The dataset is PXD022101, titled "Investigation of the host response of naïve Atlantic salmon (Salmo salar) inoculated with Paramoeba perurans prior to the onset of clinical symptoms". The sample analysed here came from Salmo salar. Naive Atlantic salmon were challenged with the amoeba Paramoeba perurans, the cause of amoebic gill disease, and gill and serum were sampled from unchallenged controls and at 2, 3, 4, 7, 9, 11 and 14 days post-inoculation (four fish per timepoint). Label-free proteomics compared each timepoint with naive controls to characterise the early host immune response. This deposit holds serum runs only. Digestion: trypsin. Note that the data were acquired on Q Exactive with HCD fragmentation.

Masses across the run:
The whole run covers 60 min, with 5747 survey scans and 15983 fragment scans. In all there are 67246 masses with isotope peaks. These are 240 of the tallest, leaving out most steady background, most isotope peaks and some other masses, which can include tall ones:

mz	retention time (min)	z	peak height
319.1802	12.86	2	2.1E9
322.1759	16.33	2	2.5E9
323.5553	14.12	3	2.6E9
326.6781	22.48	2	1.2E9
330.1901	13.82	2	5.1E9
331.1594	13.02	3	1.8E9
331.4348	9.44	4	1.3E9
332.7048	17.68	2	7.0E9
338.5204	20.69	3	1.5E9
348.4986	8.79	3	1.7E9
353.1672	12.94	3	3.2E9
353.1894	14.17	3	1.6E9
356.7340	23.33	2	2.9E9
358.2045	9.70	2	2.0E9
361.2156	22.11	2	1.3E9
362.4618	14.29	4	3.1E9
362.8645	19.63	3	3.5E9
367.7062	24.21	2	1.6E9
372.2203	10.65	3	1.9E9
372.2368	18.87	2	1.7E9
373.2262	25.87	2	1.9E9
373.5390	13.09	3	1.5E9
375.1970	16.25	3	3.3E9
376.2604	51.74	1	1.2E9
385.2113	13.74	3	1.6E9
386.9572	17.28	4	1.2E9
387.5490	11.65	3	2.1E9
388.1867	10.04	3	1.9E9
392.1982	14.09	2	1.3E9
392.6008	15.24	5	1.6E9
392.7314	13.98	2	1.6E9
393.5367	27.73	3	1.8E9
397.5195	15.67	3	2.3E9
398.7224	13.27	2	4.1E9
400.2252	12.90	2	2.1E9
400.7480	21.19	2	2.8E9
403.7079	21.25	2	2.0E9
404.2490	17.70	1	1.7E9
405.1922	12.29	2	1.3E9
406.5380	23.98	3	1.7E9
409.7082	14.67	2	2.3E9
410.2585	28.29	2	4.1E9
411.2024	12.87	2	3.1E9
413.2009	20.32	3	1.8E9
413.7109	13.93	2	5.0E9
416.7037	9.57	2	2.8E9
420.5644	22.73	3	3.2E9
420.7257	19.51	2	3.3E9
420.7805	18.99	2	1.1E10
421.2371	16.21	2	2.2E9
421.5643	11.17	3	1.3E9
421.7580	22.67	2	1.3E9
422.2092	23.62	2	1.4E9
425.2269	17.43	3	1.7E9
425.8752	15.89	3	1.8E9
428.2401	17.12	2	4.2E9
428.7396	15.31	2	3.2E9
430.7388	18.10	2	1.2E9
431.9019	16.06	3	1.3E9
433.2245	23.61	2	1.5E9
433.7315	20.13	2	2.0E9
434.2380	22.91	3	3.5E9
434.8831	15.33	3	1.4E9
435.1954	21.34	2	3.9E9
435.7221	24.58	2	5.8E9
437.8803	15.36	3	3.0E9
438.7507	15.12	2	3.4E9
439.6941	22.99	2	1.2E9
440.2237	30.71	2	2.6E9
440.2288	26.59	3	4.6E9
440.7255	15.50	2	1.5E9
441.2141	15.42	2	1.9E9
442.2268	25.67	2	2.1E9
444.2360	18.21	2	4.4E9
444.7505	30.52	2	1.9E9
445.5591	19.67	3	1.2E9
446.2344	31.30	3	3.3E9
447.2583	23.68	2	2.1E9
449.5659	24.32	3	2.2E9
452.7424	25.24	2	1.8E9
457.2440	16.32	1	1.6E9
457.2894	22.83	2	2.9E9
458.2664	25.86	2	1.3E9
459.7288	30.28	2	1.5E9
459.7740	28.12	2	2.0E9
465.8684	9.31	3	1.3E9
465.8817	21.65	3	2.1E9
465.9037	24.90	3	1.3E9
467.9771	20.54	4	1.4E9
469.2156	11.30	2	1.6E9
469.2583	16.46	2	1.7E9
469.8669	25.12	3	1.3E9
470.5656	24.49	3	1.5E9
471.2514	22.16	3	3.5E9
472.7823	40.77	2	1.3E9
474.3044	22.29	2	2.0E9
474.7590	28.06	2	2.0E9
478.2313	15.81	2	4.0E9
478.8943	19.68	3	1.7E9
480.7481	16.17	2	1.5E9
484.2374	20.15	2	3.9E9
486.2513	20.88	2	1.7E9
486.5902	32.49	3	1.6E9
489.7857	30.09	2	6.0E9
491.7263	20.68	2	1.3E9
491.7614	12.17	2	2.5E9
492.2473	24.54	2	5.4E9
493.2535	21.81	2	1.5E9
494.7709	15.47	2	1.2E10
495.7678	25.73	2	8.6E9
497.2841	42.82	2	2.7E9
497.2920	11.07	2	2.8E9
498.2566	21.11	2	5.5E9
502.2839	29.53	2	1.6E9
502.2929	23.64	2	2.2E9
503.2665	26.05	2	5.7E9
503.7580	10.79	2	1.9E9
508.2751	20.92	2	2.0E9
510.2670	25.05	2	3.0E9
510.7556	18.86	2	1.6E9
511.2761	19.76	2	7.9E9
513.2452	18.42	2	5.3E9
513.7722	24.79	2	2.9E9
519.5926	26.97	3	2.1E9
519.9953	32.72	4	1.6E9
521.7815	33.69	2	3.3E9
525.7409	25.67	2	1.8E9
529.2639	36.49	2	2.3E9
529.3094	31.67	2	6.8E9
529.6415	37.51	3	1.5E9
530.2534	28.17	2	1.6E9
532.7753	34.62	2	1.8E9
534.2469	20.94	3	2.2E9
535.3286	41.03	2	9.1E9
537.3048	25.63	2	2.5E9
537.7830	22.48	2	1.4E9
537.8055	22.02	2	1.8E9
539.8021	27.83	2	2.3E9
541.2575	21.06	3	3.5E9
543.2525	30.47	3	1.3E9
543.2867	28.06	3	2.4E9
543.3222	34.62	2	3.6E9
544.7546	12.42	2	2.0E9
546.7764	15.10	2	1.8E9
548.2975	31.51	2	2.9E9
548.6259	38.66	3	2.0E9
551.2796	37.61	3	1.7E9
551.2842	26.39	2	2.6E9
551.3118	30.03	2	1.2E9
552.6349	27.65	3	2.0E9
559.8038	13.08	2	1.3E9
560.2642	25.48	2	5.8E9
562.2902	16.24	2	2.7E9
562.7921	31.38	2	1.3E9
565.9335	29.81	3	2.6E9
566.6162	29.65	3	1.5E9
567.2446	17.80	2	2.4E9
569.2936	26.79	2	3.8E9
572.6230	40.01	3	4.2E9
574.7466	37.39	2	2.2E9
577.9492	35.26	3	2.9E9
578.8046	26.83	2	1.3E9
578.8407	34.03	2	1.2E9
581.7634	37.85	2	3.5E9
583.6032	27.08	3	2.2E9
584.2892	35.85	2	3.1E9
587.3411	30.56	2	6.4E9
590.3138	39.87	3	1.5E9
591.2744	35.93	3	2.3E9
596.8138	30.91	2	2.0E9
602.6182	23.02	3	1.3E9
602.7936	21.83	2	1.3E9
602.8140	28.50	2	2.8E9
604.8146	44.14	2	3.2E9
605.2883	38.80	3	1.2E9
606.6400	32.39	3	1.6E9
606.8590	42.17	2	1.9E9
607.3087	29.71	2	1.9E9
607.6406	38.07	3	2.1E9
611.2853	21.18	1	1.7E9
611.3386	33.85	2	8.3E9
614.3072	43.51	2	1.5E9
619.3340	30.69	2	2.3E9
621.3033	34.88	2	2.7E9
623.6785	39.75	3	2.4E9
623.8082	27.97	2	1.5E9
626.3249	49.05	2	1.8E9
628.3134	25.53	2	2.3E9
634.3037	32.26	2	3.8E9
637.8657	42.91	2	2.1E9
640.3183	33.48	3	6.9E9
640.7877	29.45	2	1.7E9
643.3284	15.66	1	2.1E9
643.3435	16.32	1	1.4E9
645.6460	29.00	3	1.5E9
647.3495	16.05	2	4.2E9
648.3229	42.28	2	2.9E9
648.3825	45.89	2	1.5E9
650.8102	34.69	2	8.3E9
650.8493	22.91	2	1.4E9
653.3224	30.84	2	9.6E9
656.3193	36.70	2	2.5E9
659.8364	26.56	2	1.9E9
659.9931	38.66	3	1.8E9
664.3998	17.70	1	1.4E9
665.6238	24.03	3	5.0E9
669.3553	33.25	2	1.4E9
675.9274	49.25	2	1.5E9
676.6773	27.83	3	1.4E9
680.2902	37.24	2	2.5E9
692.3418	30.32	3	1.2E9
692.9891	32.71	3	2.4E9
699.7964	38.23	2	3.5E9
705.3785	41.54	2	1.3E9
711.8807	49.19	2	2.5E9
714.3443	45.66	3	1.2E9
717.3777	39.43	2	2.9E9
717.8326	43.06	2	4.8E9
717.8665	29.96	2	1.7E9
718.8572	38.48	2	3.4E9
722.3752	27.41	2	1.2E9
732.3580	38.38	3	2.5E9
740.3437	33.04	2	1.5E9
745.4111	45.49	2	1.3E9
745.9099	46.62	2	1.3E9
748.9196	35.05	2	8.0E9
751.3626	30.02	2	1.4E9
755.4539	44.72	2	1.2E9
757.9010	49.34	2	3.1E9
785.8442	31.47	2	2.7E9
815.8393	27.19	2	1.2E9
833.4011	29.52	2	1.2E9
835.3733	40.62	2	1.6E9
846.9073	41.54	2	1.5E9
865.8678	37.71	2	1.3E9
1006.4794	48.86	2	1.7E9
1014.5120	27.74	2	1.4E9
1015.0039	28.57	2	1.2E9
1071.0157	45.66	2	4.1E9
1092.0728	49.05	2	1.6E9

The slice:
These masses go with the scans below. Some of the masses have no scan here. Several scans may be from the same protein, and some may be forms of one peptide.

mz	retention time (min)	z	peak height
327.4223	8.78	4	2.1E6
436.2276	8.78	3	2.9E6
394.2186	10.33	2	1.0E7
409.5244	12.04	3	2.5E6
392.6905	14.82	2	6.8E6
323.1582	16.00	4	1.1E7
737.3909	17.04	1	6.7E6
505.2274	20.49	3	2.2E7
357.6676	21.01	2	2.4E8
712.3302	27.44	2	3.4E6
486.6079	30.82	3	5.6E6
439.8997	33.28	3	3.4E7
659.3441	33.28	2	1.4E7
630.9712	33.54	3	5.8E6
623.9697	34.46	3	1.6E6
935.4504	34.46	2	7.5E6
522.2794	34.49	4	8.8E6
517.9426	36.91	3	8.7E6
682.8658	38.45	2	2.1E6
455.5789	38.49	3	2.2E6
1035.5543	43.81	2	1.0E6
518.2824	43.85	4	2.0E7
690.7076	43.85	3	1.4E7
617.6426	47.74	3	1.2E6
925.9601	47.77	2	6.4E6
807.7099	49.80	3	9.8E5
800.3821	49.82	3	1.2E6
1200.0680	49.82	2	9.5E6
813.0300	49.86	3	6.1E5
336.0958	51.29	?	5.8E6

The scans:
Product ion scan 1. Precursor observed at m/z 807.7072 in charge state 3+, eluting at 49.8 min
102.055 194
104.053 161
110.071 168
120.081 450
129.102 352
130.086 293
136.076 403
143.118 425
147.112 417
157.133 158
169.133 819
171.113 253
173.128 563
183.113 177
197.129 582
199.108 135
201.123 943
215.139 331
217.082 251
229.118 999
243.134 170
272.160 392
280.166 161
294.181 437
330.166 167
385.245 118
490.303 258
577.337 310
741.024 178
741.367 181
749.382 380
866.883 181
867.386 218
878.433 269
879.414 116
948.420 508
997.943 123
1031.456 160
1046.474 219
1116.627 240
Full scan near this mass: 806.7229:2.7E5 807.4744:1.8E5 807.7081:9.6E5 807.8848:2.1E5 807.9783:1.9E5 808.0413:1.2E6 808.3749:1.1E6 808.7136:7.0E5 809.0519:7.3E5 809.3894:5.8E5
Ion assignments: y1 at 147.112, y2 at 294.181, y3^2 at 197.129, y4 at 490.303, y5 at 577.337, y7 at 749.382, y8 at 878.433, y16^2 at 866.883, y17^2 at 948.420, y19^2 at 1046.474, b2 at 229.118, b3 at 330.166, y1-H2O at 129.102, y1-NH3 at 130.086, y5-H2O^2 at 280.166, a2 at 201.123, int(TP-CO) at 171.113, int(TP) at 199.108, int(LE-CO) at 215.139, int(DT) at 217.082, int(LE) at 243.134, imm E at 102.055, imm M at 104.053, imm F at 120.081, imm Y at 136.076, y16^2 isotope at 867.386
Peptide call: IDTPVYTTDMAAELEGDSPVFK, carrying a sodium ion in place of a proton (+21.982 Da) at an undetermined site
P(correct): 90%
Runners-up: -

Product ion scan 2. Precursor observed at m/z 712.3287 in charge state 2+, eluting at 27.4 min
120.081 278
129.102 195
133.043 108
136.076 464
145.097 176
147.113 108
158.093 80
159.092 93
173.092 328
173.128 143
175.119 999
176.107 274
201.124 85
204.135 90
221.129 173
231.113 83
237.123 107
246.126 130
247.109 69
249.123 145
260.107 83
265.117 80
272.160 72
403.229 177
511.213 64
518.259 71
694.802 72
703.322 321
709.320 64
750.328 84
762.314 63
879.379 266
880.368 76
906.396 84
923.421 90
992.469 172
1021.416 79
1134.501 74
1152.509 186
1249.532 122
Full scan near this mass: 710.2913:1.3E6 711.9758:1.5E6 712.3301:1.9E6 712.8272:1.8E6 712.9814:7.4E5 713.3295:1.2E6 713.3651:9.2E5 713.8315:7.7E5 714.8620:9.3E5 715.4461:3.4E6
Ion assignments: y1 at 175.119, y6 at 750.328, y7 at 879.379, y8 at 992.469, y9 at 1152.509, b2 at 173.092, b3 at 272.160, b11 at 1249.532, y1-NH3 at 158.093, y9-H2O at 1134.501, a2 at 145.097, precursor-H2O^2 at 703.322, int(VC(cam)) at 260.107, imm C(cam) at 133.043
Peptide call: TAVC(cam)IENAC(cam)MVR
P(correct): 99%
Runners-up: -

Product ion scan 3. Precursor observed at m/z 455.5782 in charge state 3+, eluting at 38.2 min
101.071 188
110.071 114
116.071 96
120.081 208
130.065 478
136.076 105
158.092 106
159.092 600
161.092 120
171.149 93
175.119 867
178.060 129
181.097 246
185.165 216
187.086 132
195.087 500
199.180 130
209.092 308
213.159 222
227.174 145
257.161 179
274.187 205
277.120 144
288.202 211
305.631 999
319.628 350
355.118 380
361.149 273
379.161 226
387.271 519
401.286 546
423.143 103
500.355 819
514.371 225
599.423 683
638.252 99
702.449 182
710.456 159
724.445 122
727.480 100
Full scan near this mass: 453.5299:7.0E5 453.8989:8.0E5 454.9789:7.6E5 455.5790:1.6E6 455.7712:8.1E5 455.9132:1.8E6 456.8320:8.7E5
Ion assignments: y1 at 175.119, y2 at 274.187, y3 at 387.271, y4 at 500.355, y5 at 599.423, y6 at 727.480, b2 at 195.087, b3 at 355.118, b3^2 at 178.060, b5 at 638.252, b5^2 at 319.628, y1-NH3 at 158.092, y2-NH3 at 257.161, y6-NH3 at 710.456, int(VL-CO) at 185.165, int(LL-CO) at 199.180, int(VL) at 213.159, int(LL) at 227.174, imm Q at 101.071, imm H at 110.071, imm W at 159.092
Peptide call: GHC(cam)PWQVLLVR
P(correct): 99%
Runners-up: -

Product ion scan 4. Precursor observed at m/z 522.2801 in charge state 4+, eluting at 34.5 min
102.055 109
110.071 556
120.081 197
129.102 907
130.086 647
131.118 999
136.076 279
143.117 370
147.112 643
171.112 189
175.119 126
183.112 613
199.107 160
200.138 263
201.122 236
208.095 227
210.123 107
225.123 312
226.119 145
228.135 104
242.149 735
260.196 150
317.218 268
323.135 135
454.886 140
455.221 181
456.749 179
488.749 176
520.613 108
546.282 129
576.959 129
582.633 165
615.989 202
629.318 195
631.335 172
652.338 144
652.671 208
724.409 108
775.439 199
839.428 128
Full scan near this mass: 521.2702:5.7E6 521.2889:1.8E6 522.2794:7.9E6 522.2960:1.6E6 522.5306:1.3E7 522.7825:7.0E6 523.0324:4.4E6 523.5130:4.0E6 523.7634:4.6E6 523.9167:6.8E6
Ion assignments: y1 at 147.112, y2 at 260.196, y3 at 317.218, y6 at 724.409, y7 at 839.428, y8^2 at 488.749, y13^3 at 520.613, y15^3 at 582.633, b2 at 242.149, y1-H2O at 129.102, y1-NH3 at 130.086, y8-CH4SO^2 at 456.749, b2-NH3 at 225.123, imm E at 102.055, imm H at 110.071, imm F at 120.081
Peptide call: LQVADNKEVLHDM(ox)FLGLK
P(correct): 99%
Runners-up: -

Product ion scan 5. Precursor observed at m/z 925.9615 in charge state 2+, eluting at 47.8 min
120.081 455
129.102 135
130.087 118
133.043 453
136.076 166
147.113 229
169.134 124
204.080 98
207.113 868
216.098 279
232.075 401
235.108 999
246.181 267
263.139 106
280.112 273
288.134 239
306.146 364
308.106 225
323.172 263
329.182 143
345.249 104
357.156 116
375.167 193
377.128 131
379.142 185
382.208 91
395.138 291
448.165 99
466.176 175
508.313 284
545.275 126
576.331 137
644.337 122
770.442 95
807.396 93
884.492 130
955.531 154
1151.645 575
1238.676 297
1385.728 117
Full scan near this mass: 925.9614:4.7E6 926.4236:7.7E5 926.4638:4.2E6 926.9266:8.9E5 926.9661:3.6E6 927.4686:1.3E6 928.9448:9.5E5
Ion assignments: y1 at 147.113, y2 at 246.181, y3 at 345.249, y4 at 508.313, y6 at 770.442, y7 at 884.492, y8 at 955.531, y10 at 1151.645, y10^2 at 576.331, y11 at 1238.676, b2 at 235.108, b3 at 306.146, b4 at 466.176, y1-H2O at 129.102, y1-NH3 at 130.087, b3-H2O at 288.134, b4-H2O at 448.165, a2 at 207.113, int(AC(cam)-CO) at 204.080, int(AC(cam)) at 232.075, int(YV) at 263.139, int(C(cam)F-CO) at 280.112, int(C(cam)F) at 308.106, int(C(cam)FS-H2O) at 377.128, int(FAC(cam)) at 379.142, int(PVAN) at 382.208, int(C(cam)FS) at 395.138, int(PVANY) at 545.275, int(PVANYV) at 644.337, imm F at 120.081, imm C(cam) at 133.043, imm Y at 136.076
Peptide call: SFAC(cam)FSPVANYVYVVK
P(correct): 99%
Runners-up: -

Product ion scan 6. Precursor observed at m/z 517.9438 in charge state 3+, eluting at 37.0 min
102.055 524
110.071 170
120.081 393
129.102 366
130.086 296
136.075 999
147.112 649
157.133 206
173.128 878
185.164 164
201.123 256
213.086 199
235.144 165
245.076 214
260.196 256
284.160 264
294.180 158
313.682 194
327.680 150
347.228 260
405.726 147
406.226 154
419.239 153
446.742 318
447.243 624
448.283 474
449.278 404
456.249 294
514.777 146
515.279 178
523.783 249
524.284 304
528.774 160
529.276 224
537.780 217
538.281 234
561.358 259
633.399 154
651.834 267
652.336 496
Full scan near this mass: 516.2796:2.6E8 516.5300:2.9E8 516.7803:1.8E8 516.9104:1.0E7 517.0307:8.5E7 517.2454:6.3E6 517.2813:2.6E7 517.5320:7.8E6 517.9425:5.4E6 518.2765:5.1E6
Ion assignments: y1 at 147.112, b2 at 201.123, y1-H2O at 129.102, y1-NH3 at 130.086, a2 at 173.128, imm E at 102.055, imm H at 110.071
Peptide call: SIVIPDVETAGHWK
P(correct): 60%
Runners-up: something unlisted (prob. 40%)

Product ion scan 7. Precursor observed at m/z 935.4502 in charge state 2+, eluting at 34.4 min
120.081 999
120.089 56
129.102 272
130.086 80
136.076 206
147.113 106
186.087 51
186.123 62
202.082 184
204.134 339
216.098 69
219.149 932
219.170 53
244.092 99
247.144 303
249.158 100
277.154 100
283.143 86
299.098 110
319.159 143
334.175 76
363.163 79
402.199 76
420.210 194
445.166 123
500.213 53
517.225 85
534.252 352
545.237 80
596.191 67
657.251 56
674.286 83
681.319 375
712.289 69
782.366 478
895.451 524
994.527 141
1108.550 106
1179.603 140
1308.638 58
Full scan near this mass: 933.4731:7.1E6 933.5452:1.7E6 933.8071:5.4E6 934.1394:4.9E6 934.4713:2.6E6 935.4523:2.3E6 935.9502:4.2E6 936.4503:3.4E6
Ion assignments: y1 at 147.113, y2 at 204.134, y3 at 319.159, y4 at 420.210, y5 at 534.252, y6 at 681.319, y7 at 782.366, y8 at 895.451, y9 at 994.527, y11 at 1179.603, y12 at 1308.638, b2 at 247.144, b3 at 334.175, y1-H2O at 129.102, y1-NH3 at 130.086, y2-H2O at 186.123, y4-H2O at 402.199, y5-NH3 at 517.225, b5-NH3 at 545.237, a2 at 219.149, int(AN) at 186.087, int(SN) at 202.082, int(NT) at 216.098, int(NE) at 244.092, int(TFN) at 363.163, int(SNNE) at 445.166, imm F at 120.081
Peptide call: FVSNNEANVLTFNTN(deam)GK
P(correct): 99%
Runners-up: -

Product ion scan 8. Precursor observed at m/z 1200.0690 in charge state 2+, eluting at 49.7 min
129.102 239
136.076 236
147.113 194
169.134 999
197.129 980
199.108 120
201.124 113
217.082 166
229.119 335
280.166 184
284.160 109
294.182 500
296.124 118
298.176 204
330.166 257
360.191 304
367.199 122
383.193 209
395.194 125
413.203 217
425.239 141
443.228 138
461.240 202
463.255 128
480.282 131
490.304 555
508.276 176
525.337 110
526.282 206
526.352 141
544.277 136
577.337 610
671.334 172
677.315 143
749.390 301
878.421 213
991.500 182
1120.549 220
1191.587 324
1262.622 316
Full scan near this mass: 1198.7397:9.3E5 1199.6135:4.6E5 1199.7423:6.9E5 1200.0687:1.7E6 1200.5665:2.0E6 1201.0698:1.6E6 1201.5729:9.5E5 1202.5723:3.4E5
Against scan 1, the neutral mass is about 21.98 Da lighter. Shared peaks include that scan's b2, b3, y1, y2, y4, y5, y7 and y8.
Ion assignments: y1 at 147.113, y2 at 294.182, y4 at 490.304, y5 at 577.337, y7 at 749.390, y8 at 878.421, y9 at 991.500, y10 at 1120.549, y11 at 1191.587, y12 at 1262.622, b2 at 229.119, b3 at 330.166, b5 at 526.282, y1-H2O at 129.102, b5-H2O at 508.276, b6-H2O at 671.334, a2 at 201.124, int(PV-CO) at 169.134, int(PV) at 197.129, int(TP) at 199.108, int(DT) at 217.082, int(TPV-H2O) at 280.166, int(SPV) at 284.160, int(TPV) at 298.176, int(PVY) at 360.191, int(DTPV) at 413.203, int(TPVY) at 461.240, int(PVYTTD) at 677.315, imm Y at 136.076
Peptide call: IDTPVYTTDMAAELEGDSPVFK
P(correct): 99%
Runners-up: -

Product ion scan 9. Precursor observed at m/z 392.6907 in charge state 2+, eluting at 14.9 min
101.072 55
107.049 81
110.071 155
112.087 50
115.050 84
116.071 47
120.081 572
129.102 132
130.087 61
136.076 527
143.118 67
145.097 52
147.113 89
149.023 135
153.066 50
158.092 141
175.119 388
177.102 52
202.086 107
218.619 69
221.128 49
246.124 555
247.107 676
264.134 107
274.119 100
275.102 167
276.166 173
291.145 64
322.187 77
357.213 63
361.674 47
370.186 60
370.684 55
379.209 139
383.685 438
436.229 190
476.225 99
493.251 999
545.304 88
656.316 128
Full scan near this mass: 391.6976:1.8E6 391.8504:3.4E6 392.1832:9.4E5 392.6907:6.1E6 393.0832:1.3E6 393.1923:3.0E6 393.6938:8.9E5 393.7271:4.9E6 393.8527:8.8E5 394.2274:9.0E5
Ion assignments: y1 at 175.119, y2 at 322.187, y3 at 379.209, y4 at 436.229, y4^2 at 218.619, y5 at 493.251, y6 at 656.316, y1-NH3 at 158.092, y5-NH3 at 476.225, b2-H2O at 274.119, b2-NH3 at 275.102, a1 at 101.072, a2 at 264.134, precursor-H2O^2 at 383.685, int(GG) at 115.050, imm R-NH3 at 112.087, imm F at 120.081, imm Y at 136.076
Peptide call: QYGGGFR
P(correct): 99%
Runners-up: -

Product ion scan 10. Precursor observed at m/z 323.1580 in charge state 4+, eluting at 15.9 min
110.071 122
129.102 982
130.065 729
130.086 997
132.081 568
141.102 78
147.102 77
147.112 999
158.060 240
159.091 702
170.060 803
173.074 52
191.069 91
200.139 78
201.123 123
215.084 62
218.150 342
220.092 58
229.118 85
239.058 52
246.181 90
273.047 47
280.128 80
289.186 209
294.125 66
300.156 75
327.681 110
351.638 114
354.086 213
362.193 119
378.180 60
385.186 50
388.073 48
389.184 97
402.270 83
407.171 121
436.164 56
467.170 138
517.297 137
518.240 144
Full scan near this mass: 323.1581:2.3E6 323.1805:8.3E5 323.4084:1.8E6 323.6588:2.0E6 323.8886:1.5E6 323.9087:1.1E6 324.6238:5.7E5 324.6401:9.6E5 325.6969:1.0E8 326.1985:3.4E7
Ion assignments: -
Peptide call: no confident match

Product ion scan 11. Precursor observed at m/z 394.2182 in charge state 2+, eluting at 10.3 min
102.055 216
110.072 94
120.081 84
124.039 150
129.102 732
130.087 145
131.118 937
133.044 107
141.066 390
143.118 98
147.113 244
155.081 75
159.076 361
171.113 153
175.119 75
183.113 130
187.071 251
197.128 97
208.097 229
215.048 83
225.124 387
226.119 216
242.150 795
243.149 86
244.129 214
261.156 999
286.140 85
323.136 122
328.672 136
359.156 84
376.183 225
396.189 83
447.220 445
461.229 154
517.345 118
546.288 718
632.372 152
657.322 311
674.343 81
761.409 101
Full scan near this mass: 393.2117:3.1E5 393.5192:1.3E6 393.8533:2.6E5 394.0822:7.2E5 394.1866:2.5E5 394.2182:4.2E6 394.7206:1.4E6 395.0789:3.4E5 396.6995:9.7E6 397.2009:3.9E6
Ion assignments: y1 at 147.113, y2 at 261.156, y3 at 376.183, y4 at 447.220, y5 at 546.288, y6 at 674.343, b2 at 242.150, y1-H2O at 129.102, y1-NH3 at 130.087, y2-NH3 at 244.129, y3-NH3 at 359.156, y6-NH3 at 657.322, y6-H2O^2 at 328.672, b2-NH3 at 225.124, int(VA-CO) at 143.118, int(AD-CO) at 159.076, int(VA) at 171.113, int(AD) at 187.071, int(VAD) at 286.140
Peptide call: LQVADNK
P(correct): 99%
Runners-up: -

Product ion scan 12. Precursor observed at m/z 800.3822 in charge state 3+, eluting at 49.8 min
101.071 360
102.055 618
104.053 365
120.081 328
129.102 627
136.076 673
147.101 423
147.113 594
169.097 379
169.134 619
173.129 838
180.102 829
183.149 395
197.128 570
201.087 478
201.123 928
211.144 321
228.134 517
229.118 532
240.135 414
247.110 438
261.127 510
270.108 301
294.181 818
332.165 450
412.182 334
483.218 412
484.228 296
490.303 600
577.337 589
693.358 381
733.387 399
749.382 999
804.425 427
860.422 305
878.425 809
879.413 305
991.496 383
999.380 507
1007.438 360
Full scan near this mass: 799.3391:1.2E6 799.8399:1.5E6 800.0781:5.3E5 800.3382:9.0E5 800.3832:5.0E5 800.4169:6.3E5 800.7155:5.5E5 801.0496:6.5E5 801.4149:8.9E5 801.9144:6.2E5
The same neutral mass as scan 8, at another charge and at about the same time. Shared peaks include scan 8's b2, y1, y2, y4, y5, y7 and y8.
Ion assignments: y1 at 147.113, y2 at 294.181, y3^2 at 197.128, y4 at 490.303, y5 at 577.337, y7 at 749.382, y8 at 878.425, b2 at 229.118, y1-H2O at 129.102, y8-H2O at 860.422, a2 at 201.123, int(AE) at 201.087, imm E at 102.055, imm M at 104.053, imm F at 120.081, imm Y at 136.076
Peptide call: IDTPVYTTDMAAELEGDSPVFK
P(correct): 90%
Runners-up: -

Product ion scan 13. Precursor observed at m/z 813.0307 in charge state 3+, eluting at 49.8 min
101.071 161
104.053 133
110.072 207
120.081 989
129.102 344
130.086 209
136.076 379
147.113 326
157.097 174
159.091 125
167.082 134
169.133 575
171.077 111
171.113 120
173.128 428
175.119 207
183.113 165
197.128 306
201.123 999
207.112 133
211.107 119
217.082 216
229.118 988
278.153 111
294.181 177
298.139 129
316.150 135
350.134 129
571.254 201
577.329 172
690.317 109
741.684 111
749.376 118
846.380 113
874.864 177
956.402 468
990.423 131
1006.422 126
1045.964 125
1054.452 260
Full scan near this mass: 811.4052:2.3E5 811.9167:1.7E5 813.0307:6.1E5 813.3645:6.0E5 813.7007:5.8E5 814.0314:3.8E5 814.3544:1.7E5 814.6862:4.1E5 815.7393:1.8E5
Ion assignments: y1 at 147.113, y2 at 294.181, y3^2 at 197.128, y5 at 577.329, y7 at 749.376, y16^2 at 874.864, y17^2 at 956.402, y19^2 at 1054.452, b2 at 229.118, y1-H2O at 129.102, y1-NH3 at 130.086, b2-H2O at 211.107, a2 at 201.123, int(DT) at 217.082, imm M at 104.053, imm F at 120.081, imm Y at 136.076
Peptide call: IDTPVYTTDMAAELEGDSPVFK + a calcium ion in place of two protons (+37.947 Da) (site open)
P(correct): 40%
Runners-up: something unlisted (prob. 60%)

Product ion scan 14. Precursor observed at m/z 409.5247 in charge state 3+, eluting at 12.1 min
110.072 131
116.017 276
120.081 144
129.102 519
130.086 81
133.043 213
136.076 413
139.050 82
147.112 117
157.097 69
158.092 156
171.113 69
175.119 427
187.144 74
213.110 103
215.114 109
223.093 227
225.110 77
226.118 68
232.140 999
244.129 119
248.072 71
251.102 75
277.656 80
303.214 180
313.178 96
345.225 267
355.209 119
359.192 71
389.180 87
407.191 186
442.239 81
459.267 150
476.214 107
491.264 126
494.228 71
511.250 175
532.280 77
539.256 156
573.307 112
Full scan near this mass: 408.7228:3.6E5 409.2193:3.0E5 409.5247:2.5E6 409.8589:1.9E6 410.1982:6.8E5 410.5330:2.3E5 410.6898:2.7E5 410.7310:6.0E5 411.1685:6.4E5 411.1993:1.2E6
Ion assignments: y1 at 175.119, y2 at 232.140, y3 at 345.225, y4 at 459.267, y5 at 573.307, b2 at 244.129, b3 at 407.191, b4 at 494.228, y1-NH3 at 158.092, y2-NH3 at 215.114, y4-NH3 at 442.239, b2-H2O at 226.118, b3-H2O at 389.180, b4-H2O at 476.214, int(IG) at 171.113, int(SC(cam)) at 248.072, int(YS) at 251.102, imm C(cam) at 133.043, imm Y at 136.076
Peptide call: KDYSC(cam)NNIGR
P(correct): 99%
Runners-up: -

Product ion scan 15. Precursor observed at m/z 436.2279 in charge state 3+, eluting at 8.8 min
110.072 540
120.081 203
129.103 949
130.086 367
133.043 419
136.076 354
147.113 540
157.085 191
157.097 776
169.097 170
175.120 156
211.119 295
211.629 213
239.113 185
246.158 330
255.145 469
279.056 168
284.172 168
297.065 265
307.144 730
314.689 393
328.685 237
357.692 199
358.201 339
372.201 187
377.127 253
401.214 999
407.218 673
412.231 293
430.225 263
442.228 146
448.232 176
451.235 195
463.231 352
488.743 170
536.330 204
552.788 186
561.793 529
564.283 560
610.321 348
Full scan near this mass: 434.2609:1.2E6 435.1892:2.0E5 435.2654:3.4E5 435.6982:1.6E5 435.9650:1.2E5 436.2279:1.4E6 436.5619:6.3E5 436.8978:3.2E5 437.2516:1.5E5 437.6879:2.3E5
Ion assignments: y1 at 147.113, y2 at 307.144, y4 at 463.231, y5 at 564.283, y10^2 at 561.793, y11^2 at 610.321, y11^3 at 407.218, b4 at 412.231, b5^2 at 255.145, b7^2 at 372.201, b9^2 at 451.235, y1-H2O at 129.103, y1-NH3 at 130.086, y10-H2O^2 at 552.788, b9-H2O^2 at 442.228, a2 at 157.097, precursor-H2O^3 at 430.225, int(PA) at 169.097, int(HT-CO) at 211.119, int(HT) at 239.113, imm H at 110.072, imm C(cam) at 133.043
Peptide call: SPARPPHTGVC(cam)K
P(correct): 99%
Runners-up: -

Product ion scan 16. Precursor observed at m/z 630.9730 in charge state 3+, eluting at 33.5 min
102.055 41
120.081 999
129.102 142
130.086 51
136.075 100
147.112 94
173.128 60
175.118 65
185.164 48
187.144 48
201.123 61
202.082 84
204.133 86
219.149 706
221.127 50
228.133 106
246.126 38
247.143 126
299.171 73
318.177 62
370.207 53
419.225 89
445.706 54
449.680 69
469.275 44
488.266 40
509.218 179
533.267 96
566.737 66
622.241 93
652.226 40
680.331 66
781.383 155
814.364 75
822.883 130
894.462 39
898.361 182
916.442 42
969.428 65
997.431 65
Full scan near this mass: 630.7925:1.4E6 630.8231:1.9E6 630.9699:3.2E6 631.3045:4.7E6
Compared with scan 7, the neutral mass is about 21.01 Da heavier. Shared peaks include that scan's b2, y1 and y2.
Ion assignments: y1 at 147.112, y2 at 204.133, y3 at 318.177, y4 at 419.225, y5 at 533.267, y6 at 680.331, y7 at 781.383, y8 at 894.462, y15^2 at 822.883, b2 at 247.143, b8 at 898.361, b9 at 997.431, y1-H2O at 129.102, y1-NH3 at 130.086, y9-H2O^2 at 488.266, y15-NH3^2 at 814.364, a2 at 219.149, int(SN) at 202.082, imm F at 120.081
Peptide call: FVSNNEANVLTFNTNGK, carrying a sodium ion in place of a proton (+21.982 Da) at an undetermined site
P(correct): 90%
Runners-up: -

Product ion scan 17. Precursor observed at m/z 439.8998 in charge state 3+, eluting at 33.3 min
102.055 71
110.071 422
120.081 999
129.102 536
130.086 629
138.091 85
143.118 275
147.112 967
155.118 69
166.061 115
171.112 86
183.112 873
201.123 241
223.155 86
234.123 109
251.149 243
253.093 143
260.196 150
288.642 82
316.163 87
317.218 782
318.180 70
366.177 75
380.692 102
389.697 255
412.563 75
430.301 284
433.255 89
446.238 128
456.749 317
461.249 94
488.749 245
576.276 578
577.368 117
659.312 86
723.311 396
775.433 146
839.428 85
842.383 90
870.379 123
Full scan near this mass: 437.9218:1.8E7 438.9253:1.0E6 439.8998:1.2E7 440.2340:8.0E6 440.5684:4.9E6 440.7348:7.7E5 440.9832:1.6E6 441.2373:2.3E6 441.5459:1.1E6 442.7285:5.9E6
Relative to scan 4, the neutral mass is about 768.41 Da lighter. Recurring here: scan 4's y1, y2, y3, y7 and y8^2.
Ion assignments: y1 at 147.112, y2 at 260.196, y3 at 317.218, y4 at 430.301, y5 at 577.368, y7 at 839.428, y8^2 at 488.749, y1-H2O at 129.102, y1-NH3 at 130.086, y7-CH4SO at 775.433, y8-CH4SO^2 at 456.749, b4-H2O at 461.249, b5-H2O at 576.276, b5-H2O^2 at 288.642, b6-H2O at 723.311, b7-H2O at 870.379, a1 at 102.055, a2 at 201.123, int(LG-CO) at 143.118, int(LG) at 171.112, int(LH-CO) at 223.155, int(LH) at 251.149, int(HD) at 253.093, int(FLG) at 318.180, int(LHD) at 366.177, imm H at 110.071, imm F at 120.081
Peptide call: EVLHDM(ox)FLGLK
P(correct): 99%
Runners-up: -

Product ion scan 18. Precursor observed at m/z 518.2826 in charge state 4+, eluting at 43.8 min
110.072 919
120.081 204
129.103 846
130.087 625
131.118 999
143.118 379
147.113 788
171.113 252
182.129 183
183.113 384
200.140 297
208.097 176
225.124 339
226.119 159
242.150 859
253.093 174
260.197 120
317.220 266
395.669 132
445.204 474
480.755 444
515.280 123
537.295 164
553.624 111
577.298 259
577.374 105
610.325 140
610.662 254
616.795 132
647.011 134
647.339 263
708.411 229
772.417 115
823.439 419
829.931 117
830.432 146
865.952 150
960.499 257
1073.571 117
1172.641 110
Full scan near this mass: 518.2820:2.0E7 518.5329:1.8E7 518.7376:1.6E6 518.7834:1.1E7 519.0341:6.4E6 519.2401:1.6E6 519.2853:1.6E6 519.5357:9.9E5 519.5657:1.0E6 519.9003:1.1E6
Compared with scan 4, this peptide measures about 15.99 Da lighter. Recurring here: that scan's b2, y1, y2 and y3. Shifted by that mass, divided by the ion's charge: scan 4's y6 to 708.411, y7 to 823.439, y8^2 to 480.755, y13^3 to 515.280, y15^3 to 577.298.
Ion assignments: y1 at 147.113, y2 at 260.197, y3 at 317.220, y5 at 577.374, y6 at 708.411, y7 at 823.439, y8 at 960.499, y8^2 at 480.755, y9 at 1073.571, y9^2 at 537.295, y10 at 1172.641, y13^2 at 772.417, y13^3 at 515.280, y14^2 at 829.931, y14^3 at 553.624, y15^3 at 577.298, y16^3 at 610.325, b2 at 242.150, y1-H2O at 129.103, y1-NH3 at 130.087, b2-NH3 at 225.124, int(VA-CO) at 143.118, int(VA) at 171.113, int(HD) at 253.093, imm H at 110.072, imm F at 120.081, y16^3 isotope at 610.662, y14^2 isotope at 830.432
Peptide call: LQVADNKEVLHDMFLGLK
P(correct): 99%
Runners-up: -

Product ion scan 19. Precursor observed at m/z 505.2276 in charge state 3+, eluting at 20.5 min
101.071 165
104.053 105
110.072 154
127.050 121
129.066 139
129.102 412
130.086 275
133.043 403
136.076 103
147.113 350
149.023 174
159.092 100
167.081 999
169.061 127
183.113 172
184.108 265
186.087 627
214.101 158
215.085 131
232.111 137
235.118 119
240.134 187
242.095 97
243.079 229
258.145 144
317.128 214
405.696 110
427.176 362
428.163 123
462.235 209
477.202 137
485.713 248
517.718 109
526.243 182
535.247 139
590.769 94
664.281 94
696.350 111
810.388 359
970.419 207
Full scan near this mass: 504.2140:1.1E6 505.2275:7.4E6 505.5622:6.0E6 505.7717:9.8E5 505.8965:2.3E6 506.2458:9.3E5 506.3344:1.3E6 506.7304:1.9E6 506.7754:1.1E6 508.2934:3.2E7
Ion assignments: y1 at 147.113, y3 at 462.235, y5 at 696.350, y7 at 810.388, y7^2 at 405.696, y8 at 970.419, y8^2 at 485.713, y9^2 at 535.247, b3 at 317.128, y1-H2O at 129.102, y1-NH3 at 130.086, y2-H2O at 258.145, y8-NH3^2 at 477.202, y10-NH3^2 at 590.769, b2-H2O at 242.095, b2-NH3 at 243.079, b4-H2O at 427.176, b4-NH3 at 428.163, b5-H2O at 526.243, b10-H2O^2 at 517.718, a1 at 101.071, a2 at 232.111, int(GQ) at 186.087, int(PH) at 235.118, imm M at 104.053, imm H at 110.072, imm C(cam) at 133.043, imm W at 159.092
Peptide call: QMGQVC(cam)GGPHWEK
P(correct): 99%
Runners-up: -

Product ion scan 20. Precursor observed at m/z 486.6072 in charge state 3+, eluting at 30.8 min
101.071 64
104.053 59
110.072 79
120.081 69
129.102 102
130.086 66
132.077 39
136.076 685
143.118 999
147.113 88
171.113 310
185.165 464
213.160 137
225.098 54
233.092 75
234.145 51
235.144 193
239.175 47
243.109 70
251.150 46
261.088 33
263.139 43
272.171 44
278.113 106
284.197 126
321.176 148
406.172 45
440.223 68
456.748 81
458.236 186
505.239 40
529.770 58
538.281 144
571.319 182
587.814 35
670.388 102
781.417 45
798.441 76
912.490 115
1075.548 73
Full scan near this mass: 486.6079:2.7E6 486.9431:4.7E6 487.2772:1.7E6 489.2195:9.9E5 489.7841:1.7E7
Ion assignments: y1 at 147.113, y2 at 234.145, y3 at 321.176, y4 at 458.236, y5 at 571.319, y6 at 670.388, y7 at 798.441, y8 at 912.490, y8^2 at 456.748, y9 at 1075.548, y9^2 at 538.281, y10^2 at 587.814, b2 at 171.113, b3 at 284.197, y1-H2O at 129.102, y1-NH3 at 130.086, y4-H2O at 440.223, y7-NH3 at 781.417, y9-NH3^2 at 529.770, a2 at 143.118, int(LV-CO) at 185.165, int(LV) at 213.160, int(HS) at 225.098, int(VY-CO) at 235.144, int(NQ) at 243.109, int(LH) at 251.150, int(VY) at 263.139, int(YN) at 278.113, int(YNQ) at 406.172, int(VYNQ) at 505.239, imm Q at 101.071, imm H at 110.072, imm Y at 136.076
Peptide call: GLLVYNQVLHSSK
P(correct): 99%
Runners-up: -

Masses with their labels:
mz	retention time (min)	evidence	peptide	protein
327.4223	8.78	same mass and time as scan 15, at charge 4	SPARPPHTGVC(cam)K	Cysteine-rich motor neuron 1 protein (A0A1S3T5U8)
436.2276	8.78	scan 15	SPARPPHTGVC(cam)K	Cysteine-rich motor neuron 1 protein (A0A1S3T5U8)
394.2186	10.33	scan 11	LQVADNK	apobb.1
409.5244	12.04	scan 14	KDYSC(cam)NNIGR	Complement C4-B (A0A1S3NRS7)
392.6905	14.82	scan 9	QYGGGFR	Complement C4-B (A0A1S3NRS7)
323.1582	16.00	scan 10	unknown	-
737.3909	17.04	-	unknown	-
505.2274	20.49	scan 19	QMGQVC(cam)GGPHWEK	Cysteine-rich motor neuron 1 protein (A0A1S3T5U8)
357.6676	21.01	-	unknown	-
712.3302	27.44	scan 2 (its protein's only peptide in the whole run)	TAVC(cam)IENAC(cam)MVR	postna (rests on one peptide)
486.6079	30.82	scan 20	GLLVYNQVLHSSK	a variant or close relative of Complement C4-B (A0A1S3NRS7)
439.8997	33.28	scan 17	EVLHDM(ox)FLGLK	apobb.1
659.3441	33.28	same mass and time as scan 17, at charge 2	EVLHDM(ox)FLGLK	apobb.1
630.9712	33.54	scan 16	FVSNNEANVLTFNTNGK with a sodium ion in place of a proton (+21.982 Da); the site is not settled	apobb.1
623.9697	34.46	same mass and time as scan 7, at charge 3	FVSNNEANVLTFNTN(deam)GK	apobb.1
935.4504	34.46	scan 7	FVSNNEANVLTFNTN(deam)GK	apobb.1
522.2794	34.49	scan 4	LQVADNKEVLHDM(ox)FLGLK	apobb.1
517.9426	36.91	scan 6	SIVIPDVETAGHWK (uncertain)	a variant or close relative of Complement C4-B (A0A1S3NRS7), if the peptide is right
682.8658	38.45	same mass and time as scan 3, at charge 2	GHC(cam)PWQVLLVR	Coagulation factor VII (A0A1S3MXD2)
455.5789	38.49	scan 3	GHC(cam)PWQVLLVR	Coagulation factor VII (A0A1S3MXD2)
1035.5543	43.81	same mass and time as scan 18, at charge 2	LQVADNKEVLHDMFLGLK	apobb.1
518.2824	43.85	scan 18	LQVADNKEVLHDMFLGLK	apobb.1
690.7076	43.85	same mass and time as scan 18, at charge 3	LQVADNKEVLHDMFLGLK	apobb.1
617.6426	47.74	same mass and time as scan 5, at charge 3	SFAC(cam)FSPVANYVYVVK	Complement C4-B (A0A1S3NRS7)
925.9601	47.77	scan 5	SFAC(cam)FSPVANYVYVVK	Complement C4-B (A0A1S3NRS7)
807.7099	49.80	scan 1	IDTPVYTTDMAAELEGDSPVFK + a sodium ion in place of a proton (+21.982 Da) (site open)	apobb.1
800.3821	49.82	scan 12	IDTPVYTTDMAAELEGDSPVFK	apobb.1
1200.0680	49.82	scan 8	IDTPVYTTDMAAELEGDSPVFK	apobb.1
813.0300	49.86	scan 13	IDTPVYTTDMAAELEGDSPVFK plus a calcium ion in place of two protons (+37.947 Da), site not determined (only a guess)	apobb.1, if the peptide is right
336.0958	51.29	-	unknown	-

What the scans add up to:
- Scans 1, 4, 7, 8, 11, 12, 16, 17 and 18: 5 peptides of Apolipoprotein B-100 isoform X1 (apobb.1, A0A1S3M8X5). These scans cover residues 3261-3277, 3332-3353 and 3504-3521 of its 3630 residues. Scan 13 may belong here too.
- Scans 5, 9, 14 and 20: 4 peptides of Complement C4-B (LOC106581002, A0A1S3NRS7) or of its close relatives. Scan 6 may belong here too.
- Scans 15 and 19: 2 peptides of Cysteine-rich motor neuron 1 protein (LOC106613828, A0A1S3T5U8). These scans cover residues 104-116 and 132-143 of its 329 residues.